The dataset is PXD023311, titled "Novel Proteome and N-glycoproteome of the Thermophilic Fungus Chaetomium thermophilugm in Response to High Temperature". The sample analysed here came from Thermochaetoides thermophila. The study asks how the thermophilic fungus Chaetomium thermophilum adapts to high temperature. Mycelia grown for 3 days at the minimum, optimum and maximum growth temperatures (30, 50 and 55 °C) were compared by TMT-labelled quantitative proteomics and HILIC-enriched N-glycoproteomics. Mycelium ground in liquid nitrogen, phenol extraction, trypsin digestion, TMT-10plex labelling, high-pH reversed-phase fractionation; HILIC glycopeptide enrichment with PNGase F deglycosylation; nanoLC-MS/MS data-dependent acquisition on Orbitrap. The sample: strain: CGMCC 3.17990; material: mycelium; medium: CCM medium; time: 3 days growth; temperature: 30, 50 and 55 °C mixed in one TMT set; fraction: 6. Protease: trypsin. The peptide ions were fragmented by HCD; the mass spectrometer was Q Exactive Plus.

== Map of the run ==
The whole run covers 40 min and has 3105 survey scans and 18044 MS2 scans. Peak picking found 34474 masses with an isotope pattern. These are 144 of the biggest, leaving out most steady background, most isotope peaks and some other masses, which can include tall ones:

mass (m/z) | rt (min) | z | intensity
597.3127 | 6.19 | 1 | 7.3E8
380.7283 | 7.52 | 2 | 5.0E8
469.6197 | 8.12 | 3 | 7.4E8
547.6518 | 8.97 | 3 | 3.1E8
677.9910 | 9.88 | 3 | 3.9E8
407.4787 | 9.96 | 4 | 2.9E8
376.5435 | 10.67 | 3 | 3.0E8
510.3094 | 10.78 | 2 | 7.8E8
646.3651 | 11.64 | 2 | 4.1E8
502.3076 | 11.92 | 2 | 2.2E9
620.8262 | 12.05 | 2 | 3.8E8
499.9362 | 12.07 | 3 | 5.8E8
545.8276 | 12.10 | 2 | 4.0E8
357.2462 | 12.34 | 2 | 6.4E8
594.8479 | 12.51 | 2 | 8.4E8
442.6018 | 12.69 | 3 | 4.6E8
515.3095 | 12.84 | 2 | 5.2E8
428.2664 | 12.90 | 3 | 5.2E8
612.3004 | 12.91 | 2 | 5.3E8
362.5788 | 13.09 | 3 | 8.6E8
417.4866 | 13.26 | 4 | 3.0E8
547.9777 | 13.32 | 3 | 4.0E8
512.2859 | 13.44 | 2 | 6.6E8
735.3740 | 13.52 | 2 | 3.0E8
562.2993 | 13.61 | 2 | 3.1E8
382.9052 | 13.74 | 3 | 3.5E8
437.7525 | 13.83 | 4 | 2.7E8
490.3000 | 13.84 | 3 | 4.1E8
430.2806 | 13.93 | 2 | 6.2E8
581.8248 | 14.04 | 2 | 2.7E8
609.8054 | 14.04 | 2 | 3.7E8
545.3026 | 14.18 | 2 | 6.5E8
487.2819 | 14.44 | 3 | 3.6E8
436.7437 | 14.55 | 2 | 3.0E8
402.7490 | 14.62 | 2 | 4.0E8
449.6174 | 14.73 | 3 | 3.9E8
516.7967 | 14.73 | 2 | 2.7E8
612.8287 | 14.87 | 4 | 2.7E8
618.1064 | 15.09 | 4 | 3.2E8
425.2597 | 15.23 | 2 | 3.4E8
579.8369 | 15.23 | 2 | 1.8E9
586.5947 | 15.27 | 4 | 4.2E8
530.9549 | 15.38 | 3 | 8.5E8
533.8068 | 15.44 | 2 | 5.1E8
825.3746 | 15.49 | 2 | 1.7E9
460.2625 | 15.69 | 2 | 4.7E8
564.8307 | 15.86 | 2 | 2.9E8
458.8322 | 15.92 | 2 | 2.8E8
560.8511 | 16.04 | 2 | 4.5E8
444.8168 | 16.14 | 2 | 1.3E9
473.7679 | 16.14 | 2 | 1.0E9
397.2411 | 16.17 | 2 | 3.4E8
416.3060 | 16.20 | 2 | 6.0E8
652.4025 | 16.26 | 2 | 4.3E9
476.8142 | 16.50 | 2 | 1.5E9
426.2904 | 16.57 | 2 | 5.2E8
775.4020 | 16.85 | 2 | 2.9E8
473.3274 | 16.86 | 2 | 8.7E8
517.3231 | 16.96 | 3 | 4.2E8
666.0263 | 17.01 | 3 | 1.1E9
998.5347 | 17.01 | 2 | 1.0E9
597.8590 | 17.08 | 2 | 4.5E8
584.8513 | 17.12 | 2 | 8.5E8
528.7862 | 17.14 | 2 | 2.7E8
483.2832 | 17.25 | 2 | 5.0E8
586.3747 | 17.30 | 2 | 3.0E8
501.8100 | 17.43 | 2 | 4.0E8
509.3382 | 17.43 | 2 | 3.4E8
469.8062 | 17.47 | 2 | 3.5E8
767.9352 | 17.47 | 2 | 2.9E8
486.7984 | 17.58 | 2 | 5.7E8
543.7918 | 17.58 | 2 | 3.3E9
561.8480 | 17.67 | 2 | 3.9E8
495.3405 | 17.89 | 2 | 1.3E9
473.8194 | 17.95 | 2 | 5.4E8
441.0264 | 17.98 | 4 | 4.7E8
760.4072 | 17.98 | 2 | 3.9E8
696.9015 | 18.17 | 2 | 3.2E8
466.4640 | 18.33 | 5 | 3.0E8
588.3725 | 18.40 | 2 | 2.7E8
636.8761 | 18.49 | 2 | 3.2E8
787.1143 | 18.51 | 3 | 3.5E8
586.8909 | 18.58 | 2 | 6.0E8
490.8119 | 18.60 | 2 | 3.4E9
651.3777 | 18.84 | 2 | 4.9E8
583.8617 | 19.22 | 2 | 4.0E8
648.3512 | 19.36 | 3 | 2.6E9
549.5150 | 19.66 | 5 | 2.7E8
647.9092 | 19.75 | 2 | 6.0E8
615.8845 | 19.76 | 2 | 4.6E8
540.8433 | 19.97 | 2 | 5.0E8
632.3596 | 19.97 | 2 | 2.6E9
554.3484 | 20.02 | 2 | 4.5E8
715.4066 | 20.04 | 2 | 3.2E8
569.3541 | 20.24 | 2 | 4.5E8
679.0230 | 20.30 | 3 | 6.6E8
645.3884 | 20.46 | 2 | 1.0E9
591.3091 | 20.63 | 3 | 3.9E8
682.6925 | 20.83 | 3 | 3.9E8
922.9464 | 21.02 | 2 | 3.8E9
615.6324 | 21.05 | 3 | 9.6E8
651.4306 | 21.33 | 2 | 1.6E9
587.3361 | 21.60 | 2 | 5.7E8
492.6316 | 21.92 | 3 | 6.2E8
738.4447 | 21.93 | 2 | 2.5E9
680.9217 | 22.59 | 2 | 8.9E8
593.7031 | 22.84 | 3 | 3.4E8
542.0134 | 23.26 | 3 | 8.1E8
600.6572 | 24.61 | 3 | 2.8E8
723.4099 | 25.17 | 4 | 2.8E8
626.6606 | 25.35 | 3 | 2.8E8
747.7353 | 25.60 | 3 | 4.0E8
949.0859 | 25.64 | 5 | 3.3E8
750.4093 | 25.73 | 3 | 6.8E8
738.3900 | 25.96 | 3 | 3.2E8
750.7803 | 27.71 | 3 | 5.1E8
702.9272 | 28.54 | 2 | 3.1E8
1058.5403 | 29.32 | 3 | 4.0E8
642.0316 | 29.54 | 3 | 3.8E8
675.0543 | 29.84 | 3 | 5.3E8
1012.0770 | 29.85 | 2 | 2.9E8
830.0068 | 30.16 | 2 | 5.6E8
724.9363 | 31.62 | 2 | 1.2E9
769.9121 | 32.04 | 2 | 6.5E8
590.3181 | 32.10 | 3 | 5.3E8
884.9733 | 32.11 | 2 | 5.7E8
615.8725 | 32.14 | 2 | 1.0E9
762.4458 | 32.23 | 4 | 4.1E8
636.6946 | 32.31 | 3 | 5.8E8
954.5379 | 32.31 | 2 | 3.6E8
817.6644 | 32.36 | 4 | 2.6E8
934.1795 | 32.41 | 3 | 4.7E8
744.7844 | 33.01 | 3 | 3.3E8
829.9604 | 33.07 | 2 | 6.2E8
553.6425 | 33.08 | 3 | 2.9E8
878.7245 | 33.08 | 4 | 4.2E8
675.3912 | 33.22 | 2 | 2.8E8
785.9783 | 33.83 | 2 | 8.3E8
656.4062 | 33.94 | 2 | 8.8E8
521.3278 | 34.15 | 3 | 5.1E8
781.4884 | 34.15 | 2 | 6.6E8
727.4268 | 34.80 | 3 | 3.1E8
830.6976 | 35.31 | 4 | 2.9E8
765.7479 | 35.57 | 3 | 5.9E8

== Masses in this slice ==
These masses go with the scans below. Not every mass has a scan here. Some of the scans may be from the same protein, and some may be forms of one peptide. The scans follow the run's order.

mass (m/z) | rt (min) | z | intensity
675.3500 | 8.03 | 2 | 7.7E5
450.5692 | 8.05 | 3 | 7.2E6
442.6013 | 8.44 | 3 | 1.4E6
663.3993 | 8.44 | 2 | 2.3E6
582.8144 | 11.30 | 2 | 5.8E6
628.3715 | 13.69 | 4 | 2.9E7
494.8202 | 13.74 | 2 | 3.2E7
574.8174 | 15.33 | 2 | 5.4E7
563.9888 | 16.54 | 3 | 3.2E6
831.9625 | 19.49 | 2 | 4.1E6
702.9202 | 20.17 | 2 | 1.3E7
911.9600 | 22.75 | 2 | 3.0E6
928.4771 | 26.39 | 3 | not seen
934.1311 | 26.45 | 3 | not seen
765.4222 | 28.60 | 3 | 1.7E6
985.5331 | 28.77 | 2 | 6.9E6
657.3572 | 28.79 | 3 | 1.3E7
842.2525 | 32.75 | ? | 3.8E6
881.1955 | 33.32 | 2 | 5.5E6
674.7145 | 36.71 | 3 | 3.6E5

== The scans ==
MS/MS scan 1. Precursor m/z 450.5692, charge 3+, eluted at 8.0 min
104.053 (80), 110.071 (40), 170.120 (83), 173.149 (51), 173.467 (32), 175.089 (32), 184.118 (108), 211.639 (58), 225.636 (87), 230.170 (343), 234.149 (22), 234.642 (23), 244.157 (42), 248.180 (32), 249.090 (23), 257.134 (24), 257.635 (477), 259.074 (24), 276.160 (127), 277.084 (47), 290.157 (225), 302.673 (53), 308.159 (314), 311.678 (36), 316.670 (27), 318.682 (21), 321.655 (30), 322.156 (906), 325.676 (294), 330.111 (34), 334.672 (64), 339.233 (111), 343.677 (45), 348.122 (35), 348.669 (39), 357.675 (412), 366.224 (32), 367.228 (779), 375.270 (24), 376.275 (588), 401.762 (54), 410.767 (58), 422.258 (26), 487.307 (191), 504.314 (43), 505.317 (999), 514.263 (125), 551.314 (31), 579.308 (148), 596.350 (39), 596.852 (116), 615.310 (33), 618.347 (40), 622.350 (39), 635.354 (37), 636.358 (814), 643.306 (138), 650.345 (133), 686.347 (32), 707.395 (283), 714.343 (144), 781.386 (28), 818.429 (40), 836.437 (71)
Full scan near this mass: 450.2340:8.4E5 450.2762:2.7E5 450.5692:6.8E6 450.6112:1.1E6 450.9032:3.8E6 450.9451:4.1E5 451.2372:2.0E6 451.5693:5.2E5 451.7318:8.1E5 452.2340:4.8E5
Fragment annotation:
m/z 376.28: y1
m/z 505.32: y2
m/z 636.36: y3
m/z 318.68: y3++
m/z 707.40: y4
m/z 836.44: y5
m/z 367.23: b1
m/z 184.12: b1++
m/z 514.26: b2
m/z 257.64: b2++
m/z 643.31: b3
m/z 322.16: b3++
m/z 714.34: b4
m/z 357.68: b4++
m/z 487.31: y2-H2O
m/z 244.16: y2-H2O++
m/z 618.35: y3-H2O
m/z 818.43: y5-H2O
m/z 579.31: b3-CH4SO
m/z 650.35: b4-CH4SO
m/z 348.67: b4-H2O++
m/z 781.39: b5-CH4SO
m/z 339.23: a1
m/z 615.31: a3
m/z 686.35: a4
m/z 249.09: M(+15.99)E-CO internal
m/z 259.07: M(+15.99)E-H2O internal
m/z 277.08: M(+15.99)E internal
m/z 330.11: M(+15.99)EA-H2O internal
m/z 348.12: M(+15.99)EA internal
m/z 104.05: Imm-M
m/z 110.07: Imm-H
m/z 230.17: intact tag
Call: (+229.16)-HM(+15.99)EAMEK(+229.16) 0.99

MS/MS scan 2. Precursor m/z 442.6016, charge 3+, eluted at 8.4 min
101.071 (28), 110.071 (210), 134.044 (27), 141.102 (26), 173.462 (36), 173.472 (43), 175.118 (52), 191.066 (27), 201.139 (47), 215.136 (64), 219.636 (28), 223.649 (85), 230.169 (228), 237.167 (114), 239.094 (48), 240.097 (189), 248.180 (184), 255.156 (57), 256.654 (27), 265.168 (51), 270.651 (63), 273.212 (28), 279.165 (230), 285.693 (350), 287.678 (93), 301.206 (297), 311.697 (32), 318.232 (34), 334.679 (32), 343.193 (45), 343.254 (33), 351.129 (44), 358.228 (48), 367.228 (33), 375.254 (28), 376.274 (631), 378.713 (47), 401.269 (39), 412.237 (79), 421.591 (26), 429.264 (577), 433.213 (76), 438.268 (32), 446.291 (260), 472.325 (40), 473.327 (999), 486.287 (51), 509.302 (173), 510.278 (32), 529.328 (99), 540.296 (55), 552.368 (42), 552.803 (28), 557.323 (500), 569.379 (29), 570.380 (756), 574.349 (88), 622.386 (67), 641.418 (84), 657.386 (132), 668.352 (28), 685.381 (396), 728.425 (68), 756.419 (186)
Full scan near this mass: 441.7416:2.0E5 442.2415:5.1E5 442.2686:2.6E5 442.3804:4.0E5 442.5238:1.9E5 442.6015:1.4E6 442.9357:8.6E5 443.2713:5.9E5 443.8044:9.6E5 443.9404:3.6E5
Fragment annotation:
m/z 376.27: y1
m/z 473.33: y2
m/z 237.17: y2++
m/z 570.38: y3
m/z 285.69: y3++
m/z 641.42: y4
m/z 301.21: b1
m/z 429.26: b2
m/z 557.32: b3
m/z 685.38: b4
m/z 756.42: b5
m/z 552.37: y3-H2O
m/z 412.24: b2-NH3
m/z 540.30: b3-NH3
m/z 668.35: b4-NH3
m/z 273.21: a1
m/z 401.27: a2
m/z 529.33: a3
m/z 657.39: a4
m/z 728.43: a5
m/z 101.07: Imm-Q
m/z 230.17: intact tag
Call: (+229.16)-AQQQAPPK(+229.16) 0.99

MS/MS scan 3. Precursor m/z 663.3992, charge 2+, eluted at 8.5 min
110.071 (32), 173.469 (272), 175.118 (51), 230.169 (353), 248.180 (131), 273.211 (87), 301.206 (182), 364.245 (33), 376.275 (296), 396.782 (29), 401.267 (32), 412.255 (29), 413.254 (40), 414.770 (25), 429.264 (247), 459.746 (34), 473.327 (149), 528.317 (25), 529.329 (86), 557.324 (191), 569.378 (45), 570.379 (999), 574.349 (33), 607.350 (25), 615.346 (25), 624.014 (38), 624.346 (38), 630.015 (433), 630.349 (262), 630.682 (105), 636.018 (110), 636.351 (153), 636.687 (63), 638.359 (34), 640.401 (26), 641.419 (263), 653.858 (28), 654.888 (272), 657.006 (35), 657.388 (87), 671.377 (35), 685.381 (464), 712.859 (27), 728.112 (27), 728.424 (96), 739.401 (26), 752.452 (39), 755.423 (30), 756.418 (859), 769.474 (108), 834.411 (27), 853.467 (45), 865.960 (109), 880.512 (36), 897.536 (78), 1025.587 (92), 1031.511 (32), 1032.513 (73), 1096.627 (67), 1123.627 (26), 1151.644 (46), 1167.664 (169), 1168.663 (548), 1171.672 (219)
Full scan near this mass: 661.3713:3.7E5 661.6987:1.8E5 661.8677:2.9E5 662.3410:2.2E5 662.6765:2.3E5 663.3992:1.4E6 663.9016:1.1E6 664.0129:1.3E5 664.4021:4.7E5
The same neutral mass as scan 2, at another charge and at about the same time. Recurring here: scan 2's b2, b3, b4, b5, y1, y2, y3 and y4.
Fragment annotation:
m/z 376.28: y1
m/z 473.33: y2
m/z 570.38: y3
m/z 641.42: y4
m/z 769.47: y5
m/z 897.54: y6
m/z 1025.59: y7
m/z 301.21: b1
m/z 429.26: b2
m/z 557.32: b3
m/z 685.38: b4
m/z 756.42: b5
m/z 853.47: b6
m/z 752.45: y5-NH3
m/z 880.51: y6-NH3
m/z 273.21: a1
m/z 401.27: a2
m/z 529.33: a3
m/z 657.39: a4
m/z 728.42: a5
m/z 654.89: precursor-NH3++
m/z 230.17: intact tag
Call: (+229.16)-AQQQAPPK(+229.16) 0.99

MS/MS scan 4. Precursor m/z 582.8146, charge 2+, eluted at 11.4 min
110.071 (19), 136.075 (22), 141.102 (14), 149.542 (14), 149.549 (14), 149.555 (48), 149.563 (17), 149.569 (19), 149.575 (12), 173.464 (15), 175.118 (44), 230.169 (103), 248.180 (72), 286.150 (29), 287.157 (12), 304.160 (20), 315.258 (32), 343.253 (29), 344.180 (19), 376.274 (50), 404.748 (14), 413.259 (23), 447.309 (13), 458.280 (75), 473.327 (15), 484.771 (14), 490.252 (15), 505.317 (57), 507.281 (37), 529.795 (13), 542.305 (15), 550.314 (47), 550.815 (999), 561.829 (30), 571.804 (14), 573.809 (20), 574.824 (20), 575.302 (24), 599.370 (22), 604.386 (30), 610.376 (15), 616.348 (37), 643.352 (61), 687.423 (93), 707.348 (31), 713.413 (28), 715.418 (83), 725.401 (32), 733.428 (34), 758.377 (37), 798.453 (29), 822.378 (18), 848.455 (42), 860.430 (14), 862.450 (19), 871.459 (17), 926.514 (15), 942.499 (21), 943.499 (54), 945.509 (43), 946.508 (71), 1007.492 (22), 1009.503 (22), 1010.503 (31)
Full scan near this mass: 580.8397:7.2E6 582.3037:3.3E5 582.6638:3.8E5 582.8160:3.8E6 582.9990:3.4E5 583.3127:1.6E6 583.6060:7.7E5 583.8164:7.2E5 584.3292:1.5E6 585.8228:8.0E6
Fragment annotation:
m/z 175.12: y1
m/z 707.35: y6
m/z 822.38: y7
m/z 343.25: b1
m/z 458.28: b2
m/z 616.35: b4
m/z 715.42: b5
m/z 862.45: b6
m/z 286.15: y2-NH3
m/z 542.31: y5-CH4SO
m/z 643.35: y6-CH4SO
m/z 758.38: y7-CH4SO
m/z 798.45: b6-CH4SO
m/z 926.51: b7-CH4SO
m/z 315.26: a1
m/z 687.42: a5
m/z 550.82: precursor-CH4SO++
m/z 573.81: precursor-H2O++
m/z 230.17: intact tag
Call: (+229.16)-IDTGVM(+15.99)QR 0.90

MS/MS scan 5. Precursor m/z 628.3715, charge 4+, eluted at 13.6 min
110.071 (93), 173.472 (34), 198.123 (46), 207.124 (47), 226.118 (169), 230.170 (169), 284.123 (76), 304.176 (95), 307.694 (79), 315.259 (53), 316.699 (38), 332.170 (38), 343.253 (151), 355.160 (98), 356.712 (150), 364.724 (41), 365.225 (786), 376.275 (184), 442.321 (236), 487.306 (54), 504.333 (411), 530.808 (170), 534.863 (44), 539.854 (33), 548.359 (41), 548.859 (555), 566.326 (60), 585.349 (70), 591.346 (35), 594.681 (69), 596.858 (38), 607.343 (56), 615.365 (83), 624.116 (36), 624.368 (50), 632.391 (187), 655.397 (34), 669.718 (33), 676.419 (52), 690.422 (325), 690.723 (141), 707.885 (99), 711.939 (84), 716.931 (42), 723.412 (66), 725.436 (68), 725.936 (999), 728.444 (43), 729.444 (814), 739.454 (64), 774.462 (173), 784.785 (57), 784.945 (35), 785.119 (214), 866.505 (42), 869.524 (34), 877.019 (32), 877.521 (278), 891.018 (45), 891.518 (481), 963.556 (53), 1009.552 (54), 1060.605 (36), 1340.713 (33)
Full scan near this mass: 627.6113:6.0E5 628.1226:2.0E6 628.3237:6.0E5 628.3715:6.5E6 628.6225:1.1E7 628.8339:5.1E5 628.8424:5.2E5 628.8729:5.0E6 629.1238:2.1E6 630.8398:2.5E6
Fragment annotation:
m/z 376.28: y1
m/z 504.33: y2
m/z 632.39: y3
m/z 316.70: y3++
m/z 729.44: y4
m/z 365.23: y4++
m/z 866.51: y5
m/z 963.56: y6
m/z 1060.61: y7
m/z 530.81: y7++
m/z 566.33: y8++
m/z 707.89: y11++
m/z 591.35: y12+++
m/z 723.41: y16+++
m/z 343.25: b1
m/z 442.32: b2
m/z 739.45: b5
m/z 548.86: b6++
m/z 690.42: b9++
m/z 725.94: b10++
m/z 774.46: b11++
m/z 891.52: b13++
m/z 594.68: b13+++
m/z 669.72: b15+++
m/z 487.31: y2-NH3
m/z 615.37: y3-NH3
m/z 356.71: y4-NH3++
m/z 539.85: b6-H2O++
m/z 716.93: b10-H2O++
m/z 315.26: a1
m/z 624.12: precursor-NH3++++
m/z 198.12: PQ-CO internal
m/z 226.12: PQ internal
m/z 284.12: PGE internal
m/z 332.17: PPH internal
m/z 355.16: PGEA internal
m/z 655.40: PAEK(+229.16) internal
m/z 110.07: Imm-H
m/z 230.17: intact tag
m/z 624.37: precursor-NH3++++ isotope
Call: (+229.16)-IVPAEK(+229.16)PGEAPPHPQQK(+229.16) 0.99

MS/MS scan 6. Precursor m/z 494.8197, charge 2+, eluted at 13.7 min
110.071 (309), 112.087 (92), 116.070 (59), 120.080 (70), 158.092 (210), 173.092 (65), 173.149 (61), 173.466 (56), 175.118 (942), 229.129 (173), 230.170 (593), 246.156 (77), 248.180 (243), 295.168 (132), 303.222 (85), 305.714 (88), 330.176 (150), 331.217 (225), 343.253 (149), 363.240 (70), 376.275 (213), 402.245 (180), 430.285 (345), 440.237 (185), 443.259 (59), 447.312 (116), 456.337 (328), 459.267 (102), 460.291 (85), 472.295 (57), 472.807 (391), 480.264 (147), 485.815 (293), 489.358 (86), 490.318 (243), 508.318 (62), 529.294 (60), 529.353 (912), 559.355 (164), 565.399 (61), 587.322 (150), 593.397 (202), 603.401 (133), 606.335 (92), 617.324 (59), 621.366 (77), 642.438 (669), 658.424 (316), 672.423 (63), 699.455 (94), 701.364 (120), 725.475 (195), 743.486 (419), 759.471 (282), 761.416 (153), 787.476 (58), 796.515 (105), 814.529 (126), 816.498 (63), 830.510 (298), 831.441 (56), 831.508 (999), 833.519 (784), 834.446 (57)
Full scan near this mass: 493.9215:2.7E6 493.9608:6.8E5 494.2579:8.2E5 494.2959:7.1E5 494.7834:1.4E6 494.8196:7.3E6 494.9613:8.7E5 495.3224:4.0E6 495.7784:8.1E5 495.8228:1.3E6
Fragment annotation:
m/z 175.12: y1
m/z 246.16: y2
m/z 460.29: y4
m/z 559.36: y5
m/z 658.42: y6
m/z 331.22: b1
m/z 430.29: b2
m/z 529.35: b3
m/z 642.44: b4
m/z 743.49: b5
m/z 814.53: b6
m/z 158.09: y1-NH3
m/z 229.13: y2-NH3
m/z 330.18: y3-NH3
m/z 443.26: y4-NH3
m/z 725.48: b5-H2O
m/z 796.52: b6-H2O
m/z 303.22: a1
m/z 485.82: precursor-H2O++
m/z 173.09: TA internal
m/z 112.09: Imm-R-NH3
m/z 230.17: intact tag
Call: (+229.16)-TVVITAR 0.99
Probable co-eluting peptide: (+229.16)-YSHEQFGLNR (3+, m/z 493.92): y3 402.25, y4 459.27, b2 480.26, y5 606.34, b3 617.32

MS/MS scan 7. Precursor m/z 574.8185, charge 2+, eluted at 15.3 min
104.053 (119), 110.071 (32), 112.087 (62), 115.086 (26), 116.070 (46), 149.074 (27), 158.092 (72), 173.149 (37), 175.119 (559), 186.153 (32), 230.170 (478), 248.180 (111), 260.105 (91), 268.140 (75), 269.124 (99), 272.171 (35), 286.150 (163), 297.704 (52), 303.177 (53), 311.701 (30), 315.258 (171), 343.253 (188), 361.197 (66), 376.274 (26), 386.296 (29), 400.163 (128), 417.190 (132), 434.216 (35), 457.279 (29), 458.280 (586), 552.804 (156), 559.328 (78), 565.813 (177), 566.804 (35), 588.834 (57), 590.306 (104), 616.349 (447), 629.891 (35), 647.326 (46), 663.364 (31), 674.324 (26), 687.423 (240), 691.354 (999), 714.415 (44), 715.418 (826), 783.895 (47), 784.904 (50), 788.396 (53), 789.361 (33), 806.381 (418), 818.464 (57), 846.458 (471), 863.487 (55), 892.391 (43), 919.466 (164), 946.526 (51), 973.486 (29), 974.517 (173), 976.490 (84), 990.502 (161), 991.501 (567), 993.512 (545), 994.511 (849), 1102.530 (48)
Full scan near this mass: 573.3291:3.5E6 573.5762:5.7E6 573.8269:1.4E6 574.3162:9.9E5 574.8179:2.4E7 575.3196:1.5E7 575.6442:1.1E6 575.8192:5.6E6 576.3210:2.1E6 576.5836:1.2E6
Relative to scan 4, this peptide measures about 15.99 Da lighter. Recurring here: scan 4's b1, b2, b4, b5 and y1. Shifted by that mass: that scan's b6 to 846.46, y6 to 691.35, y7 to 806.38.
Fragment annotation:
m/z 175.12: y1
m/z 303.18: y2
m/z 434.22: y3
m/z 590.31: y5
m/z 691.35: y6
m/z 806.38: y7
m/z 343.25: b1
m/z 458.28: b2
m/z 559.33: b3
m/z 616.35: b4
m/z 715.42: b5
m/z 846.46: b6
m/z 974.52: b7
m/z 158.09: y1-NH3
m/z 286.15: y2-NH3
m/z 417.19: y3-NH3
m/z 674.32: y6-NH3
m/z 789.36: y7-NH3
m/z 315.26: a1
m/z 687.42: a5
m/z 818.46: a6
m/z 946.53: a7
m/z 565.81: precursor-H2O++
m/z 260.11: MQ internal
m/z 104.05: Imm-M
m/z 112.09: Imm-R-NH3
m/z 230.17: intact tag
Call: (+229.16)-IDTGVMQR 0.99

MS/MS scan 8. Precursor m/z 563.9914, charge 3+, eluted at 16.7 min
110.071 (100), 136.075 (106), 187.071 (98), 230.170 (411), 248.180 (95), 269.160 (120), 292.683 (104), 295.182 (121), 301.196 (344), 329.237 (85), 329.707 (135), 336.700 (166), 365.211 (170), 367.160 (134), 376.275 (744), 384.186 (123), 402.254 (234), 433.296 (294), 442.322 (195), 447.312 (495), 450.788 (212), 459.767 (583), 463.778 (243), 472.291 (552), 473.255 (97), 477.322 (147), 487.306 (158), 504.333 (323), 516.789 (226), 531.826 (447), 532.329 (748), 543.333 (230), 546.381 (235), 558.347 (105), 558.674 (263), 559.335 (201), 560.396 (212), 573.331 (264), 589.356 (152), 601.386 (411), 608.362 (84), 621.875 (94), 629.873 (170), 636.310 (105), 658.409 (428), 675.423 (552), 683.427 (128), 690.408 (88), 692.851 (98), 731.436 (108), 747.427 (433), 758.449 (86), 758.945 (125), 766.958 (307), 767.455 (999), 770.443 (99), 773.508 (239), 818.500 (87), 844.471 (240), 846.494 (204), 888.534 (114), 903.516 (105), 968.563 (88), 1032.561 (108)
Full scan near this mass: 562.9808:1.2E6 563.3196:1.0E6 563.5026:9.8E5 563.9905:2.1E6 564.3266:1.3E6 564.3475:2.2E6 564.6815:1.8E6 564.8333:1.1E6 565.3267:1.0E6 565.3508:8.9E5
Fragment annotation:
m/z 376.28: y1
m/z 504.33: y2
m/z 601.39: y3
m/z 301.20: y3++
m/z 658.41: y4
m/z 329.71: y4++
m/z 844.47: y6
m/z 329.24: b1
m/z 442.32: b2
m/z 589.36: b3
m/z 690.41: b4
m/z 747.43: b5
m/z 846.49: b6
m/z 903.52: b7
m/z 1032.56: b8
m/z 487.31: y2-NH3
m/z 292.68: y3-NH3++
m/z 683.43: b5-CH4SO
m/z 968.56: b8-CH4SO
m/z 818.50: a6
m/z 230.17: intact tag
Call: (+229.16)-VIM(+15.99)TGVGEGPQK(+229.16) 0.99

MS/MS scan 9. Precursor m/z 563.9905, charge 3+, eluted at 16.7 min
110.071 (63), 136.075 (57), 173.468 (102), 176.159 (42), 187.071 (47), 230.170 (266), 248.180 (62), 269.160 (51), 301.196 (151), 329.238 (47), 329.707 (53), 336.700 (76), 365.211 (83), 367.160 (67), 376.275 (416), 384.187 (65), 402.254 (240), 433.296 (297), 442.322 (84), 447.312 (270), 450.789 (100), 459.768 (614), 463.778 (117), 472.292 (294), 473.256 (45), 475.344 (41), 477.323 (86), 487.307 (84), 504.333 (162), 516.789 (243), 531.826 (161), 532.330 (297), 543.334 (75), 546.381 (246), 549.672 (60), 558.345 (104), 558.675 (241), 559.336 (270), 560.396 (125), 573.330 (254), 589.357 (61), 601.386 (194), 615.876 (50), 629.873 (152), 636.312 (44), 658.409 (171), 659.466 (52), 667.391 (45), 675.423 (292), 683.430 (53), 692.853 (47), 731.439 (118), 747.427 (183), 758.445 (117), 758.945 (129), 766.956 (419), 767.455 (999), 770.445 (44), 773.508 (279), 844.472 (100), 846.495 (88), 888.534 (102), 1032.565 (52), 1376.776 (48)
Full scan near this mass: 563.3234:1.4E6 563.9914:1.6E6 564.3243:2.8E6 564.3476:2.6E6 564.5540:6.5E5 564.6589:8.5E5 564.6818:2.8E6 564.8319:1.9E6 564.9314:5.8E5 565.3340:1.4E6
Same precursor as scan 8 and at about the same time. The peaks in common include scan 8's b8, y1, y2, y3, y3++, y4, y4++ and y6.
Fragment annotation:
m/z 376.28: y1
m/z 504.33: y2
m/z 601.39: y3
m/z 301.20: y3++
m/z 658.41: y4
m/z 329.71: y4++
m/z 844.47: y6
m/z 329.24: b1
m/z 442.32: b2
m/z 589.36: b3
m/z 747.43: b5
m/z 846.50: b6
m/z 1032.57: b8
m/z 487.31: y2-NH3
m/z 683.43: b5-CH4SO
m/z 230.17: intact tag
Call: (+229.16)-VIM(+15.99)TGVGEGPQK(+229.16) 0.99

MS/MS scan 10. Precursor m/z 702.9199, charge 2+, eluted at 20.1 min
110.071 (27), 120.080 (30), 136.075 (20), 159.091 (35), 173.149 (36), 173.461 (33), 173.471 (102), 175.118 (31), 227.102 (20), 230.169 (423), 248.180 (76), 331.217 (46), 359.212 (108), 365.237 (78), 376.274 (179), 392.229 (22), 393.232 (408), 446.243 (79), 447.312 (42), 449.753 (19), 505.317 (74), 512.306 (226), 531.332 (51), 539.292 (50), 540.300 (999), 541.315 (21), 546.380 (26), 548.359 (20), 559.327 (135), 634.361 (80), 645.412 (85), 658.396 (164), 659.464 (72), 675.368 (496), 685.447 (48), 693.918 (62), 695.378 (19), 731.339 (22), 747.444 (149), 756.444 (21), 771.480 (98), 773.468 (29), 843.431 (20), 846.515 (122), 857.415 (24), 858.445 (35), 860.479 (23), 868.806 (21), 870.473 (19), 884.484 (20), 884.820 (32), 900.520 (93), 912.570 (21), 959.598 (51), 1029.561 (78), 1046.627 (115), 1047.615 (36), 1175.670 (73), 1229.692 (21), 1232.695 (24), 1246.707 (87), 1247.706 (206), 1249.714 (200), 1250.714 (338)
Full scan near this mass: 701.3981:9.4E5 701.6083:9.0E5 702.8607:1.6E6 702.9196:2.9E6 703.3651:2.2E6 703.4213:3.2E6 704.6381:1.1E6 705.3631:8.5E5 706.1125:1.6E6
Fragment annotation:
m/z 376.27: y1
m/z 505.32: y2
m/z 634.36: y3
m/z 747.44: y4
m/z 846.52: y5
m/z 959.60: y6
m/z 1046.63: y7
m/z 359.21: b1
m/z 446.24: b2
m/z 559.33: b3
m/z 658.40: b4
m/z 771.48: b5
m/z 900.52: b6
m/z 1029.56: b7
m/z 541.32: b3-H2O
m/z 331.22: a1
m/z 531.33: a3
m/z 693.92: precursor-H2O++
m/z 230.17: intact tag
Call: (+229.16)-ESIVLEEK(+229.16) 0.99

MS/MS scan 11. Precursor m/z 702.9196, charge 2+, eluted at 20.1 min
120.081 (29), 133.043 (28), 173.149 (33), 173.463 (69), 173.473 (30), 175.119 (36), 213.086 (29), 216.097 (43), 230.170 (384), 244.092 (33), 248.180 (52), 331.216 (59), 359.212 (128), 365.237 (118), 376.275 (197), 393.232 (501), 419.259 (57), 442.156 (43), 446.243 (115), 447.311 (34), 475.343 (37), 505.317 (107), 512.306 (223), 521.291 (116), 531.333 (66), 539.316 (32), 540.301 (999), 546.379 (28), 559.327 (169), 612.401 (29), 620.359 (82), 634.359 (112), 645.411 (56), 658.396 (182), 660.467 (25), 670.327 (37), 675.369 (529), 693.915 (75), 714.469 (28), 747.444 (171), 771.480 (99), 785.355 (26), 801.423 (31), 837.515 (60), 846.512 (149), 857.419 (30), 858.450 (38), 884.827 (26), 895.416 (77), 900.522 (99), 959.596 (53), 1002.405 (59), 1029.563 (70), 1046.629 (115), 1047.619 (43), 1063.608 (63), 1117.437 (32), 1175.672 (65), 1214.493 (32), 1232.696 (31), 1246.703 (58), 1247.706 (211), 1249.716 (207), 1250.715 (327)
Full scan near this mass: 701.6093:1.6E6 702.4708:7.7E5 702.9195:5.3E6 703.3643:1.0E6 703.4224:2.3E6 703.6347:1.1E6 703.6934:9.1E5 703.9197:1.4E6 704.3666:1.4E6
The same precursor as scan 10 and at about the same time. The peaks in common include scan 10's b7, y1, y2, y3, y4, y5, y6 and y7.
Fragment annotation:
m/z 376.28: y1
m/z 505.32: y2
m/z 634.36: y3
m/z 747.44: y4
m/z 846.51: y5
m/z 959.60: y6
m/z 1046.63: y7
m/z 359.21: b1
m/z 446.24: b2
m/z 559.33: b3
m/z 658.40: b4
m/z 771.48: b5
m/z 900.52: b6
m/z 1029.56: b7
m/z 331.22: a1
m/z 531.33: a3
m/z 693.92: precursor-H2O++
m/z 230.17: intact tag
Call: (+229.16)-ESIVLEEK(+229.16) 0.99

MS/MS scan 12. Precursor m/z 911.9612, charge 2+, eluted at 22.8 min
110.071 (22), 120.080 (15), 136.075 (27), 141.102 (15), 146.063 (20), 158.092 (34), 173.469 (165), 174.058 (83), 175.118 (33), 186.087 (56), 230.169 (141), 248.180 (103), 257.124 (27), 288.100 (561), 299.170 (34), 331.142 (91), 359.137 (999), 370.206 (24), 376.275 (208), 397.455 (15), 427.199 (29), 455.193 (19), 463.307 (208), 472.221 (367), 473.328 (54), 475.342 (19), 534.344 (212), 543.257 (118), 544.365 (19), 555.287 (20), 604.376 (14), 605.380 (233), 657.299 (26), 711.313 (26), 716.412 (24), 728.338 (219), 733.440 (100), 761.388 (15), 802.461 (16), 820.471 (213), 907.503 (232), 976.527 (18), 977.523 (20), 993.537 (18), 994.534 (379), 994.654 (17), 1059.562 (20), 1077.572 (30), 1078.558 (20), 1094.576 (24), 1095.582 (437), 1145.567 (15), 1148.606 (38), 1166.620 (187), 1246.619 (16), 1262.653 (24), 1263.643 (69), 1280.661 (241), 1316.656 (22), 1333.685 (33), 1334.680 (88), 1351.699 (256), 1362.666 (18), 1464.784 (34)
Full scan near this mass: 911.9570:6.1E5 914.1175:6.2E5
Fragment annotation:
m/z 376.28: y1
m/z 463.31: y2
m/z 534.34: y3
m/z 605.38: y4
m/z 733.44: y5
m/z 820.47: y6
m/z 907.50: y7
m/z 994.53: y8
m/z 1095.58: y9
m/z 1166.62: y10
m/z 1280.66: y11
m/z 1351.70: y12
m/z 1464.78: y13
m/z 174.06: b1
m/z 288.10: b2
m/z 359.14: b3
m/z 472.22: b4
m/z 543.26: b5
m/z 657.30: b6
m/z 728.34: b7
m/z 716.41: y5-NH3
m/z 802.46: y6-H2O
m/z 976.53: y8-H2O
m/z 1077.57: y9-H2O
m/z 1078.56: y9-NH3
m/z 1148.61: y10-H2O
m/z 1262.65: y11-H2O
m/z 1263.64: y11-NH3
m/z 1333.69: y12-H2O
m/z 1334.68: y12-NH3
m/z 455.19: b4-NH3
m/z 711.31: b7-NH3
m/z 146.06: a1
m/z 331.14: a3
m/z 158.09: NA-CO internal
m/z 186.09: NA internal
m/z 257.12: ANA internal
m/z 299.17: NAL internal
m/z 370.21: NALA internal
m/z 230.17: intact tag
m/z 977.52: y8-H2O isotope
Call: (+42.01)-MNALANATSSSQAASK(+229.16) 0.99

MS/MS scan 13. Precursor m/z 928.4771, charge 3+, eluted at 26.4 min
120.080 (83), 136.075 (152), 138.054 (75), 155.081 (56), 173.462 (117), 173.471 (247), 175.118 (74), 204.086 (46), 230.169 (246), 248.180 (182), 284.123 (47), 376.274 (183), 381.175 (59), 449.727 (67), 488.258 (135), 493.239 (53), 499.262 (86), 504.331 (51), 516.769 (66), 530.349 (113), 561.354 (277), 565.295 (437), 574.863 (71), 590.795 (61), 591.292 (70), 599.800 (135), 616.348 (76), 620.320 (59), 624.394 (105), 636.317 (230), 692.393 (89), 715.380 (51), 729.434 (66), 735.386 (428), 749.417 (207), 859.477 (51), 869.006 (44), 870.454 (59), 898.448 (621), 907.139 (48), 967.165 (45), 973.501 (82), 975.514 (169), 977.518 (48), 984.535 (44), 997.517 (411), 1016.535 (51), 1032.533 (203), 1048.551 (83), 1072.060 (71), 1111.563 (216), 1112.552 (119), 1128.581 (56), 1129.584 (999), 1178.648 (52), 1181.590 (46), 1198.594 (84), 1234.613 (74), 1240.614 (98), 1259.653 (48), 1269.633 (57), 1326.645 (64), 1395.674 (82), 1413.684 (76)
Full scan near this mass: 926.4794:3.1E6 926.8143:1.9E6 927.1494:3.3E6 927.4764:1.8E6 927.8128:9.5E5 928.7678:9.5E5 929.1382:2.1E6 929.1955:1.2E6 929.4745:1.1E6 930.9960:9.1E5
Fragment annotation:
m/z 376.27: y1
m/z 504.33: y2
m/z 561.35: y3
m/z 692.39: y4
m/z 749.42: y5
m/z 975.51: y7
m/z 488.26: y7++
m/z 1032.53: y8
m/z 516.77: y8++
m/z 1129.58: y9
m/z 565.30: y9++
m/z 636.32: b4
m/z 735.39: b5
m/z 898.45: b6
m/z 997.52: b7
m/z 1111.56: b8
m/z 1198.59: b9
m/z 1269.63: b10
m/z 1326.65: b11
m/z 1413.68: b12
m/z 1112.55: y9-NH3
m/z 1240.61: y10-NH3
m/z 620.32: y10-H2O++
m/z 1395.67: b12-H2O
m/z 870.45: a6
m/z 155.08: PG internal
m/z 284.12: GPE internal
m/z 381.18: PGPE internal
m/z 120.08: Imm-F
m/z 136.08: Imm-Y
m/z 230.17: intact tag
Call: (+229.16)-GSFDVYVNSAGSLQPGPEGMGQK(+229.16) 0.90

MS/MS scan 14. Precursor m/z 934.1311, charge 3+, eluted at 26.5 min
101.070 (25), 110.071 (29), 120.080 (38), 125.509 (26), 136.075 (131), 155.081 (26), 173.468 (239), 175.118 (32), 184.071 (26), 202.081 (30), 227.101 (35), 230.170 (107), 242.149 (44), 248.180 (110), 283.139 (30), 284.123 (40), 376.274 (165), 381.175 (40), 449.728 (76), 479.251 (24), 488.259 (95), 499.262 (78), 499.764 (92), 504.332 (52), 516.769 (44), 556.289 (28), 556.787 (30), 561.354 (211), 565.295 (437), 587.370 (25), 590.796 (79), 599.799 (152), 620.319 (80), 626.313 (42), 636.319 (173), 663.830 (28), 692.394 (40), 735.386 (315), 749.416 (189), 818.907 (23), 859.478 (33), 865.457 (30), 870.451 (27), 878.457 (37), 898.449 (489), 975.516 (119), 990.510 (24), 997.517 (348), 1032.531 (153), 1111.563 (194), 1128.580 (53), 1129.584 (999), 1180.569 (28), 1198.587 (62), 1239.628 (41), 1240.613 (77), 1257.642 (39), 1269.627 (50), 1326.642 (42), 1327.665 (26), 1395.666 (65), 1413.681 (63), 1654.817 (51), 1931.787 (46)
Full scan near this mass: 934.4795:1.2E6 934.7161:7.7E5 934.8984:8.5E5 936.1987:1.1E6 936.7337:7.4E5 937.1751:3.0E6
Fragment annotation:
m/z 376.27: y1
m/z 504.33: y2
m/z 561.35: y3
m/z 692.39: y4
m/z 749.42: y5
m/z 878.46: y6
m/z 975.52: y7
m/z 488.26: y7++
m/z 1032.53: y8
m/z 516.77: y8++
m/z 636.32: b4
m/z 735.39: b5
m/z 898.45: b6
m/z 997.52: b7
m/z 1111.56: b8
m/z 1198.59: b9
m/z 1269.63: b10
m/z 1326.64: b11
m/z 1413.68: b12
m/z 1654.82: b14
m/z 479.25: y7-H2O++
m/z 1180.57: b9-H2O
m/z 1395.67: b12-H2O
m/z 870.45: a6
m/z 155.08: GP internal
m/z 184.07: NS-H2O internal
m/z 202.08: NS internal
m/z 227.10: PE internal
m/z 242.15: LQ internal
m/z 284.12: GPE internal
m/z 101.07: Imm-Q
m/z 120.08: Imm-F
m/z 136.08: Imm-Y
m/z 230.17: intact tag
Call: (+229.16)-GSFDVYVNSAGSLQP(+15.99)GPEGMGQK(+229.16) selected as M+1 0.90

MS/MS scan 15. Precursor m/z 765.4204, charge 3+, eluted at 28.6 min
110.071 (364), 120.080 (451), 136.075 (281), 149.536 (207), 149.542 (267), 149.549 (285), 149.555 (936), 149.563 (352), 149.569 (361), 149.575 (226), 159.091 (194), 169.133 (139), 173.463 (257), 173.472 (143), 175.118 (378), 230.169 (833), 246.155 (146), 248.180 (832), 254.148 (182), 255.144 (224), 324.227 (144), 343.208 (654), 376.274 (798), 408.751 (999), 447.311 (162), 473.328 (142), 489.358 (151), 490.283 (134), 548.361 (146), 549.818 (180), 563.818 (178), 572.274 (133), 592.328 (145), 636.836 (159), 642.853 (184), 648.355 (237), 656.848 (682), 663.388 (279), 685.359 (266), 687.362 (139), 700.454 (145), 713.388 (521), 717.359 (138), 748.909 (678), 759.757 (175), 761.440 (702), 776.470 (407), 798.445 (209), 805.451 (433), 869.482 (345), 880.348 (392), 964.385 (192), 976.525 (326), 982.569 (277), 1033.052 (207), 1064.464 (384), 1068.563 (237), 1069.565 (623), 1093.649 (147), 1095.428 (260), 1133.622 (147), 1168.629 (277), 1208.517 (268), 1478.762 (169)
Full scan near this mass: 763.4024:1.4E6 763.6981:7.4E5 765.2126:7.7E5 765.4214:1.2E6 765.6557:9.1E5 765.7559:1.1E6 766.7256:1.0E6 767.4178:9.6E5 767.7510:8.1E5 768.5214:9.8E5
Fragment annotation:
m/z 175.12: y1
m/z 343.21: y3
m/z 572.27: y5
m/z 685.36: y6
m/z 798.45: y7
m/z 869.48: y8
m/z 982.57: y9
m/z 1168.63: y11
m/z 1478.76: y13
m/z 408.75: b3++
m/z 490.28: b4++
m/z 563.82: b5++
m/z 592.33: b6++
m/z 656.85: b7++
m/z 713.39: b8++
m/z 748.91: b9++
m/z 805.45: b10++
m/z 976.53: b13++
m/z 255.14: y2-NH3
m/z 120.08: Imm-F
m/z 136.08: Imm-Y
m/z 230.17: intact tag
Call: (+229.16)-K(+229.16)GD(+57.02)YFGELALLNDAPR 0.75

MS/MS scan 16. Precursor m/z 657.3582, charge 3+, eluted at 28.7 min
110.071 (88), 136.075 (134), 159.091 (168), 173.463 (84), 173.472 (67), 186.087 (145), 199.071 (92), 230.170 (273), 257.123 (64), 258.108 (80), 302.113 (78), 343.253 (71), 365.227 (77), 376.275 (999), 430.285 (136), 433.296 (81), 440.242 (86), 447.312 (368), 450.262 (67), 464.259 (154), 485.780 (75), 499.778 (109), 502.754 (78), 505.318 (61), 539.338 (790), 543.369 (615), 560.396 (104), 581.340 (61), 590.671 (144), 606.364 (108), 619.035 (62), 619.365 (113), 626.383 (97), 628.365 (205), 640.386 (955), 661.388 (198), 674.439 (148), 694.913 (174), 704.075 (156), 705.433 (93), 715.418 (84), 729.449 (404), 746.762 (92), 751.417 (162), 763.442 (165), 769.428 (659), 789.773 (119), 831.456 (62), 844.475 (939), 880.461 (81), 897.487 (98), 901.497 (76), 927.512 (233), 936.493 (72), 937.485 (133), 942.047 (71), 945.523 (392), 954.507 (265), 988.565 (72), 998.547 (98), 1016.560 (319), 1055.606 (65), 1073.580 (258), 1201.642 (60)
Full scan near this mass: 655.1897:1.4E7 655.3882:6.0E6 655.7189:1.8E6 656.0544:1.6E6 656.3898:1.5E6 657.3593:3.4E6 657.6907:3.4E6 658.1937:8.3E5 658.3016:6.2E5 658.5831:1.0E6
Fragment annotation:
m/z 376.28: y1
m/z 539.34: y2
m/z 640.39: y3
m/z 769.43: y4
m/z 897.49: y5
m/z 954.51: y6
m/z 343.25: b1
m/z 430.29: b2
m/z 543.37: b3
m/z 729.45: b4
m/z 844.48: b5
m/z 945.52: b6
m/z 1016.56: b7
m/z 1073.58: b8
m/z 1201.64: b9
m/z 751.42: y4-H2O
m/z 880.46: y5-NH3
m/z 440.24: y5-H2O++
m/z 936.49: y6-H2O
m/z 937.49: y6-NH3
m/z 927.51: b6-H2O
m/z 998.55: b7-H2O
m/z 988.57: a7
m/z 186.09: GQ internal
m/z 257.12: AGQ internal
m/z 258.11: QE internal
m/z 302.11: WD internal
m/z 136.08: Imm-Y
m/z 159.09: Imm-W
m/z 230.17: intact tag
Call: (+229.16)-LSLWDTAGQETYK(+229.16) 0.99

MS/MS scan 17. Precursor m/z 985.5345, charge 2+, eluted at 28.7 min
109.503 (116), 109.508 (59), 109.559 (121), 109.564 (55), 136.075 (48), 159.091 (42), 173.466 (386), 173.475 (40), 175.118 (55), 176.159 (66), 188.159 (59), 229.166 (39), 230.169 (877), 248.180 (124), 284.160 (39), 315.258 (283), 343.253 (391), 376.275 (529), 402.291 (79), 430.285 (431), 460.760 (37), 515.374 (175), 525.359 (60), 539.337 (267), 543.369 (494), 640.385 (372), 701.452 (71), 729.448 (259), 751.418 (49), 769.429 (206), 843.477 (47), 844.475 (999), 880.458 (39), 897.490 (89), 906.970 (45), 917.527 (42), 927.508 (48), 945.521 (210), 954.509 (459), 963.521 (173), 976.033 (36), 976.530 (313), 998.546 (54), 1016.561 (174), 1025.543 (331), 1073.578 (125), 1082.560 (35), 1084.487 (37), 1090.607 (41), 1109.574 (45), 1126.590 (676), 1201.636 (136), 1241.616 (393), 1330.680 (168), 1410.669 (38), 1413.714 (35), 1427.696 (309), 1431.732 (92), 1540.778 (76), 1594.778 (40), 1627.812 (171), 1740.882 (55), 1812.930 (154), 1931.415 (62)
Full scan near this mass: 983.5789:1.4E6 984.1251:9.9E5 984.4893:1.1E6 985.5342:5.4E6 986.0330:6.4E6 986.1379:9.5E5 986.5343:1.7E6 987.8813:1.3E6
Same neutral mass as scan 16, in a different charge state and at about the same time. Recurring here: that scan's b8, b9, y1, y2, y3, y4, y5 and y6.
Fragment annotation:
m/z 376.28: y1
m/z 539.34: y2
m/z 640.39: y3
m/z 769.43: y4
m/z 897.49: y5
m/z 954.51: y6
m/z 1025.54: y7
m/z 1126.59: y8
m/z 1241.62: y9
m/z 1427.70: y10
m/z 1540.78: y11
m/z 1627.81: y12
m/z 343.25: b1
m/z 430.29: b2
m/z 543.37: b3
m/z 729.45: b4
m/z 844.48: b5
m/z 945.52: b6
m/z 1016.56: b7
m/z 1073.58: b8
m/z 1201.64: b9
m/z 1330.68: b10
m/z 1431.73: b11
m/z 1594.78: b12
m/z 751.42: y4-H2O
m/z 880.46: y5-NH3
m/z 1109.57: y8-NH3
m/z 1410.67: y10-NH3
m/z 525.36: b3-H2O
m/z 927.51: b6-H2O
m/z 998.55: b7-H2O
m/z 1413.71: b11-H2O
m/z 315.26: a1
m/z 402.29: a2
m/z 515.37: a3
m/z 701.45: a4
m/z 917.53: a6
m/z 976.53: precursor-H2O++
m/z 136.08: Imm-Y
m/z 159.09: Imm-W
m/z 230.17: intact tag
Call: (+229.16)-LSLWDTAGQETYK(+229.16) 0.99

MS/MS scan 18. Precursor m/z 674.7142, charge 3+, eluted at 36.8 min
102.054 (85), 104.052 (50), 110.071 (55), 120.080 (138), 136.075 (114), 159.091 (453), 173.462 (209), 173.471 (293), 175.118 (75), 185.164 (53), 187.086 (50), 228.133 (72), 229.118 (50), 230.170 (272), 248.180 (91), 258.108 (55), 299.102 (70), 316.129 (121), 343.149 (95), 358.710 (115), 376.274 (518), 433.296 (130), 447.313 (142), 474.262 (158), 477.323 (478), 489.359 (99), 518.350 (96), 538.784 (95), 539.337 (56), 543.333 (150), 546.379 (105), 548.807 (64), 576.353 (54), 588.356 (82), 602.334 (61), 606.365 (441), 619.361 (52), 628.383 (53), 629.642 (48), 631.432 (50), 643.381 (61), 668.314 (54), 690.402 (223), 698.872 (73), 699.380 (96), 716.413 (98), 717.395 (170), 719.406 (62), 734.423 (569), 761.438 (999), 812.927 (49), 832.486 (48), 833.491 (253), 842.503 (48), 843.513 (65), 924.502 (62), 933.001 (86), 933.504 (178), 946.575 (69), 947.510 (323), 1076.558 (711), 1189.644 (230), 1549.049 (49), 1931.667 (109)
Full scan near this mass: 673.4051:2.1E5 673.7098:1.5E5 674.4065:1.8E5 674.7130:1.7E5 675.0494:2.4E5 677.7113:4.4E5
Fragment annotation:
m/z 376.27: y1
m/z 477.32: y2
m/z 606.37: y3
m/z 734.42: y4
m/z 833.49: y5
m/z 946.58: y6
m/z 543.33: b3
m/z 690.40: b4
m/z 761.44: b5
m/z 947.51: b6
m/z 1076.56: b7
m/z 1189.64: b8
m/z 588.36: y3-H2O
m/z 716.41: y4-H2O
m/z 717.40: y4-NH3
m/z 358.71: y4-H2O++
m/z 228.13: VQ internal
m/z 258.11: QE internal
m/z 316.13: WE internal
m/z 102.05: Imm-E
m/z 120.08: Imm-F
m/z 159.09: Imm-W
m/z 230.17: intact tag
Call: (+229.16)-LAEFAWELVQETK(+229.16) 0.99

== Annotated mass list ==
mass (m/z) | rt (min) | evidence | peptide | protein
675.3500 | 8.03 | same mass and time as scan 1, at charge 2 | (+229.16)-HM(+15.99)EAMEK(+229.16) | Diphosphomevalonate decarboxylase (G0S3G3)
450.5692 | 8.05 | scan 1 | (+229.16)-HM(+15.99)EAMEK(+229.16) | Diphosphomevalonate decarboxylase (G0S3G3)
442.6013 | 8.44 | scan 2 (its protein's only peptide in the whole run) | (+229.16)-AQQQAPPK(+229.16) | Sulfhydryl oxidase (G0SB10) (rests on one peptide)
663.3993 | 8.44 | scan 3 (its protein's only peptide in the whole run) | (+229.16)-AQQQAPPK(+229.16) | Sulfhydryl oxidase (G0SB10) (rests on one peptide)
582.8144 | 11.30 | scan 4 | (+229.16)-IDTGVM(+15.99)QR | cAMP-dependent protein kinase regulatory subunit (G0SDM9)
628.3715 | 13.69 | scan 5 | (+229.16)-IVPAEK(+229.16)PGEAPPHPQQK(+229.16) | GTP-binding protein (G0S038)
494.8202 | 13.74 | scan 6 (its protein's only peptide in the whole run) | (+229.16)-TVVITAR | C-8 sterol isomerase (G0SE32) (rests on one peptide)
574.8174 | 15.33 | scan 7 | (+229.16)-IDTGVMQR | cAMP-dependent protein kinase regulatory subunit (G0SDM9)
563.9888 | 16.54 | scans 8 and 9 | (+229.16)-VIM(+15.99)TGVGEGPQK(+229.16) | Diphosphomevalonate decarboxylase (G0S3G3)
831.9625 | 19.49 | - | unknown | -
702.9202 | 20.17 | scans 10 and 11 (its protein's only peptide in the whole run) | (+229.16)-ESIVLEEK(+229.16) | Putative cleft lip and palate protein (G0S7I2) (rests on one peptide)
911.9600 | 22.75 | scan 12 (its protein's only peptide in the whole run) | (+42.01)-MNALANATSSSQAASK(+229.16) | adenine phosphoribosyltransferase (G0SCX6) (rests on one peptide)
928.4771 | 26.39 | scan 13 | (+229.16)-GSFDVYVNSAGSLQPGPEGMGQK(+229.16) | cAMP-dependent protein kinase regulatory subunit (G0SDM9)
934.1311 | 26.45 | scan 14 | (+229.16)-GSFDVYVNSAGSLQP(+15.99)GPEGMGQK(+229.16) selected as M+1 | cAMP-dependent protein kinase regulatory subunit (G0SDM9)
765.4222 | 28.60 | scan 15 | (+229.16)-K(+229.16)GD(+57.02)YFGELALLNDAPR (uncertain) | cAMP-dependent protein kinase regulatory subunit (G0SDM9), if the peptide is right
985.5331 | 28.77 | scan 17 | (+229.16)-LSLWDTAGQETYK(+229.16) | GTP-binding protein (G0S038)
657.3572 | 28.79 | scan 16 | (+229.16)-LSLWDTAGQETYK(+229.16) | GTP-binding protein (G0S038)
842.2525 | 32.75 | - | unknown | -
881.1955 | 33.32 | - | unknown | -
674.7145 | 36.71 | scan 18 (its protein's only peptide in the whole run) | (+229.16)-LAEFAWELVQETK(+229.16) | Aminoglycoside phosphotransferase domain-containing protein (G0RZI3) (rests on one peptide)

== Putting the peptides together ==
- Scans 1, 8 and 9: 2 peptides of Diphosphomevalonate decarboxylase (CTHT_0020910, G0S3G3, Chaetomium thermophilum). These scans cover residues 237-243 and 368-379 of its 394 residues.
- Scans 4, 7, 13 and 14: 2 peptides of cAMP-dependent protein kinase regulatory subunit (CTHT_0052350, G0SDM9, Chaetomium thermophilum). These scans cover residues 22-29 and 176-198 of its 392 residues. Scan 15 may belong here too.
- Scans 5, 16 and 17: 2 peptides of GTP-binding protein (CTHT_0008620, G0S038, Chaetomium thermophilum). These scans cover residues 91-107 and 111-123 of its 315 residues.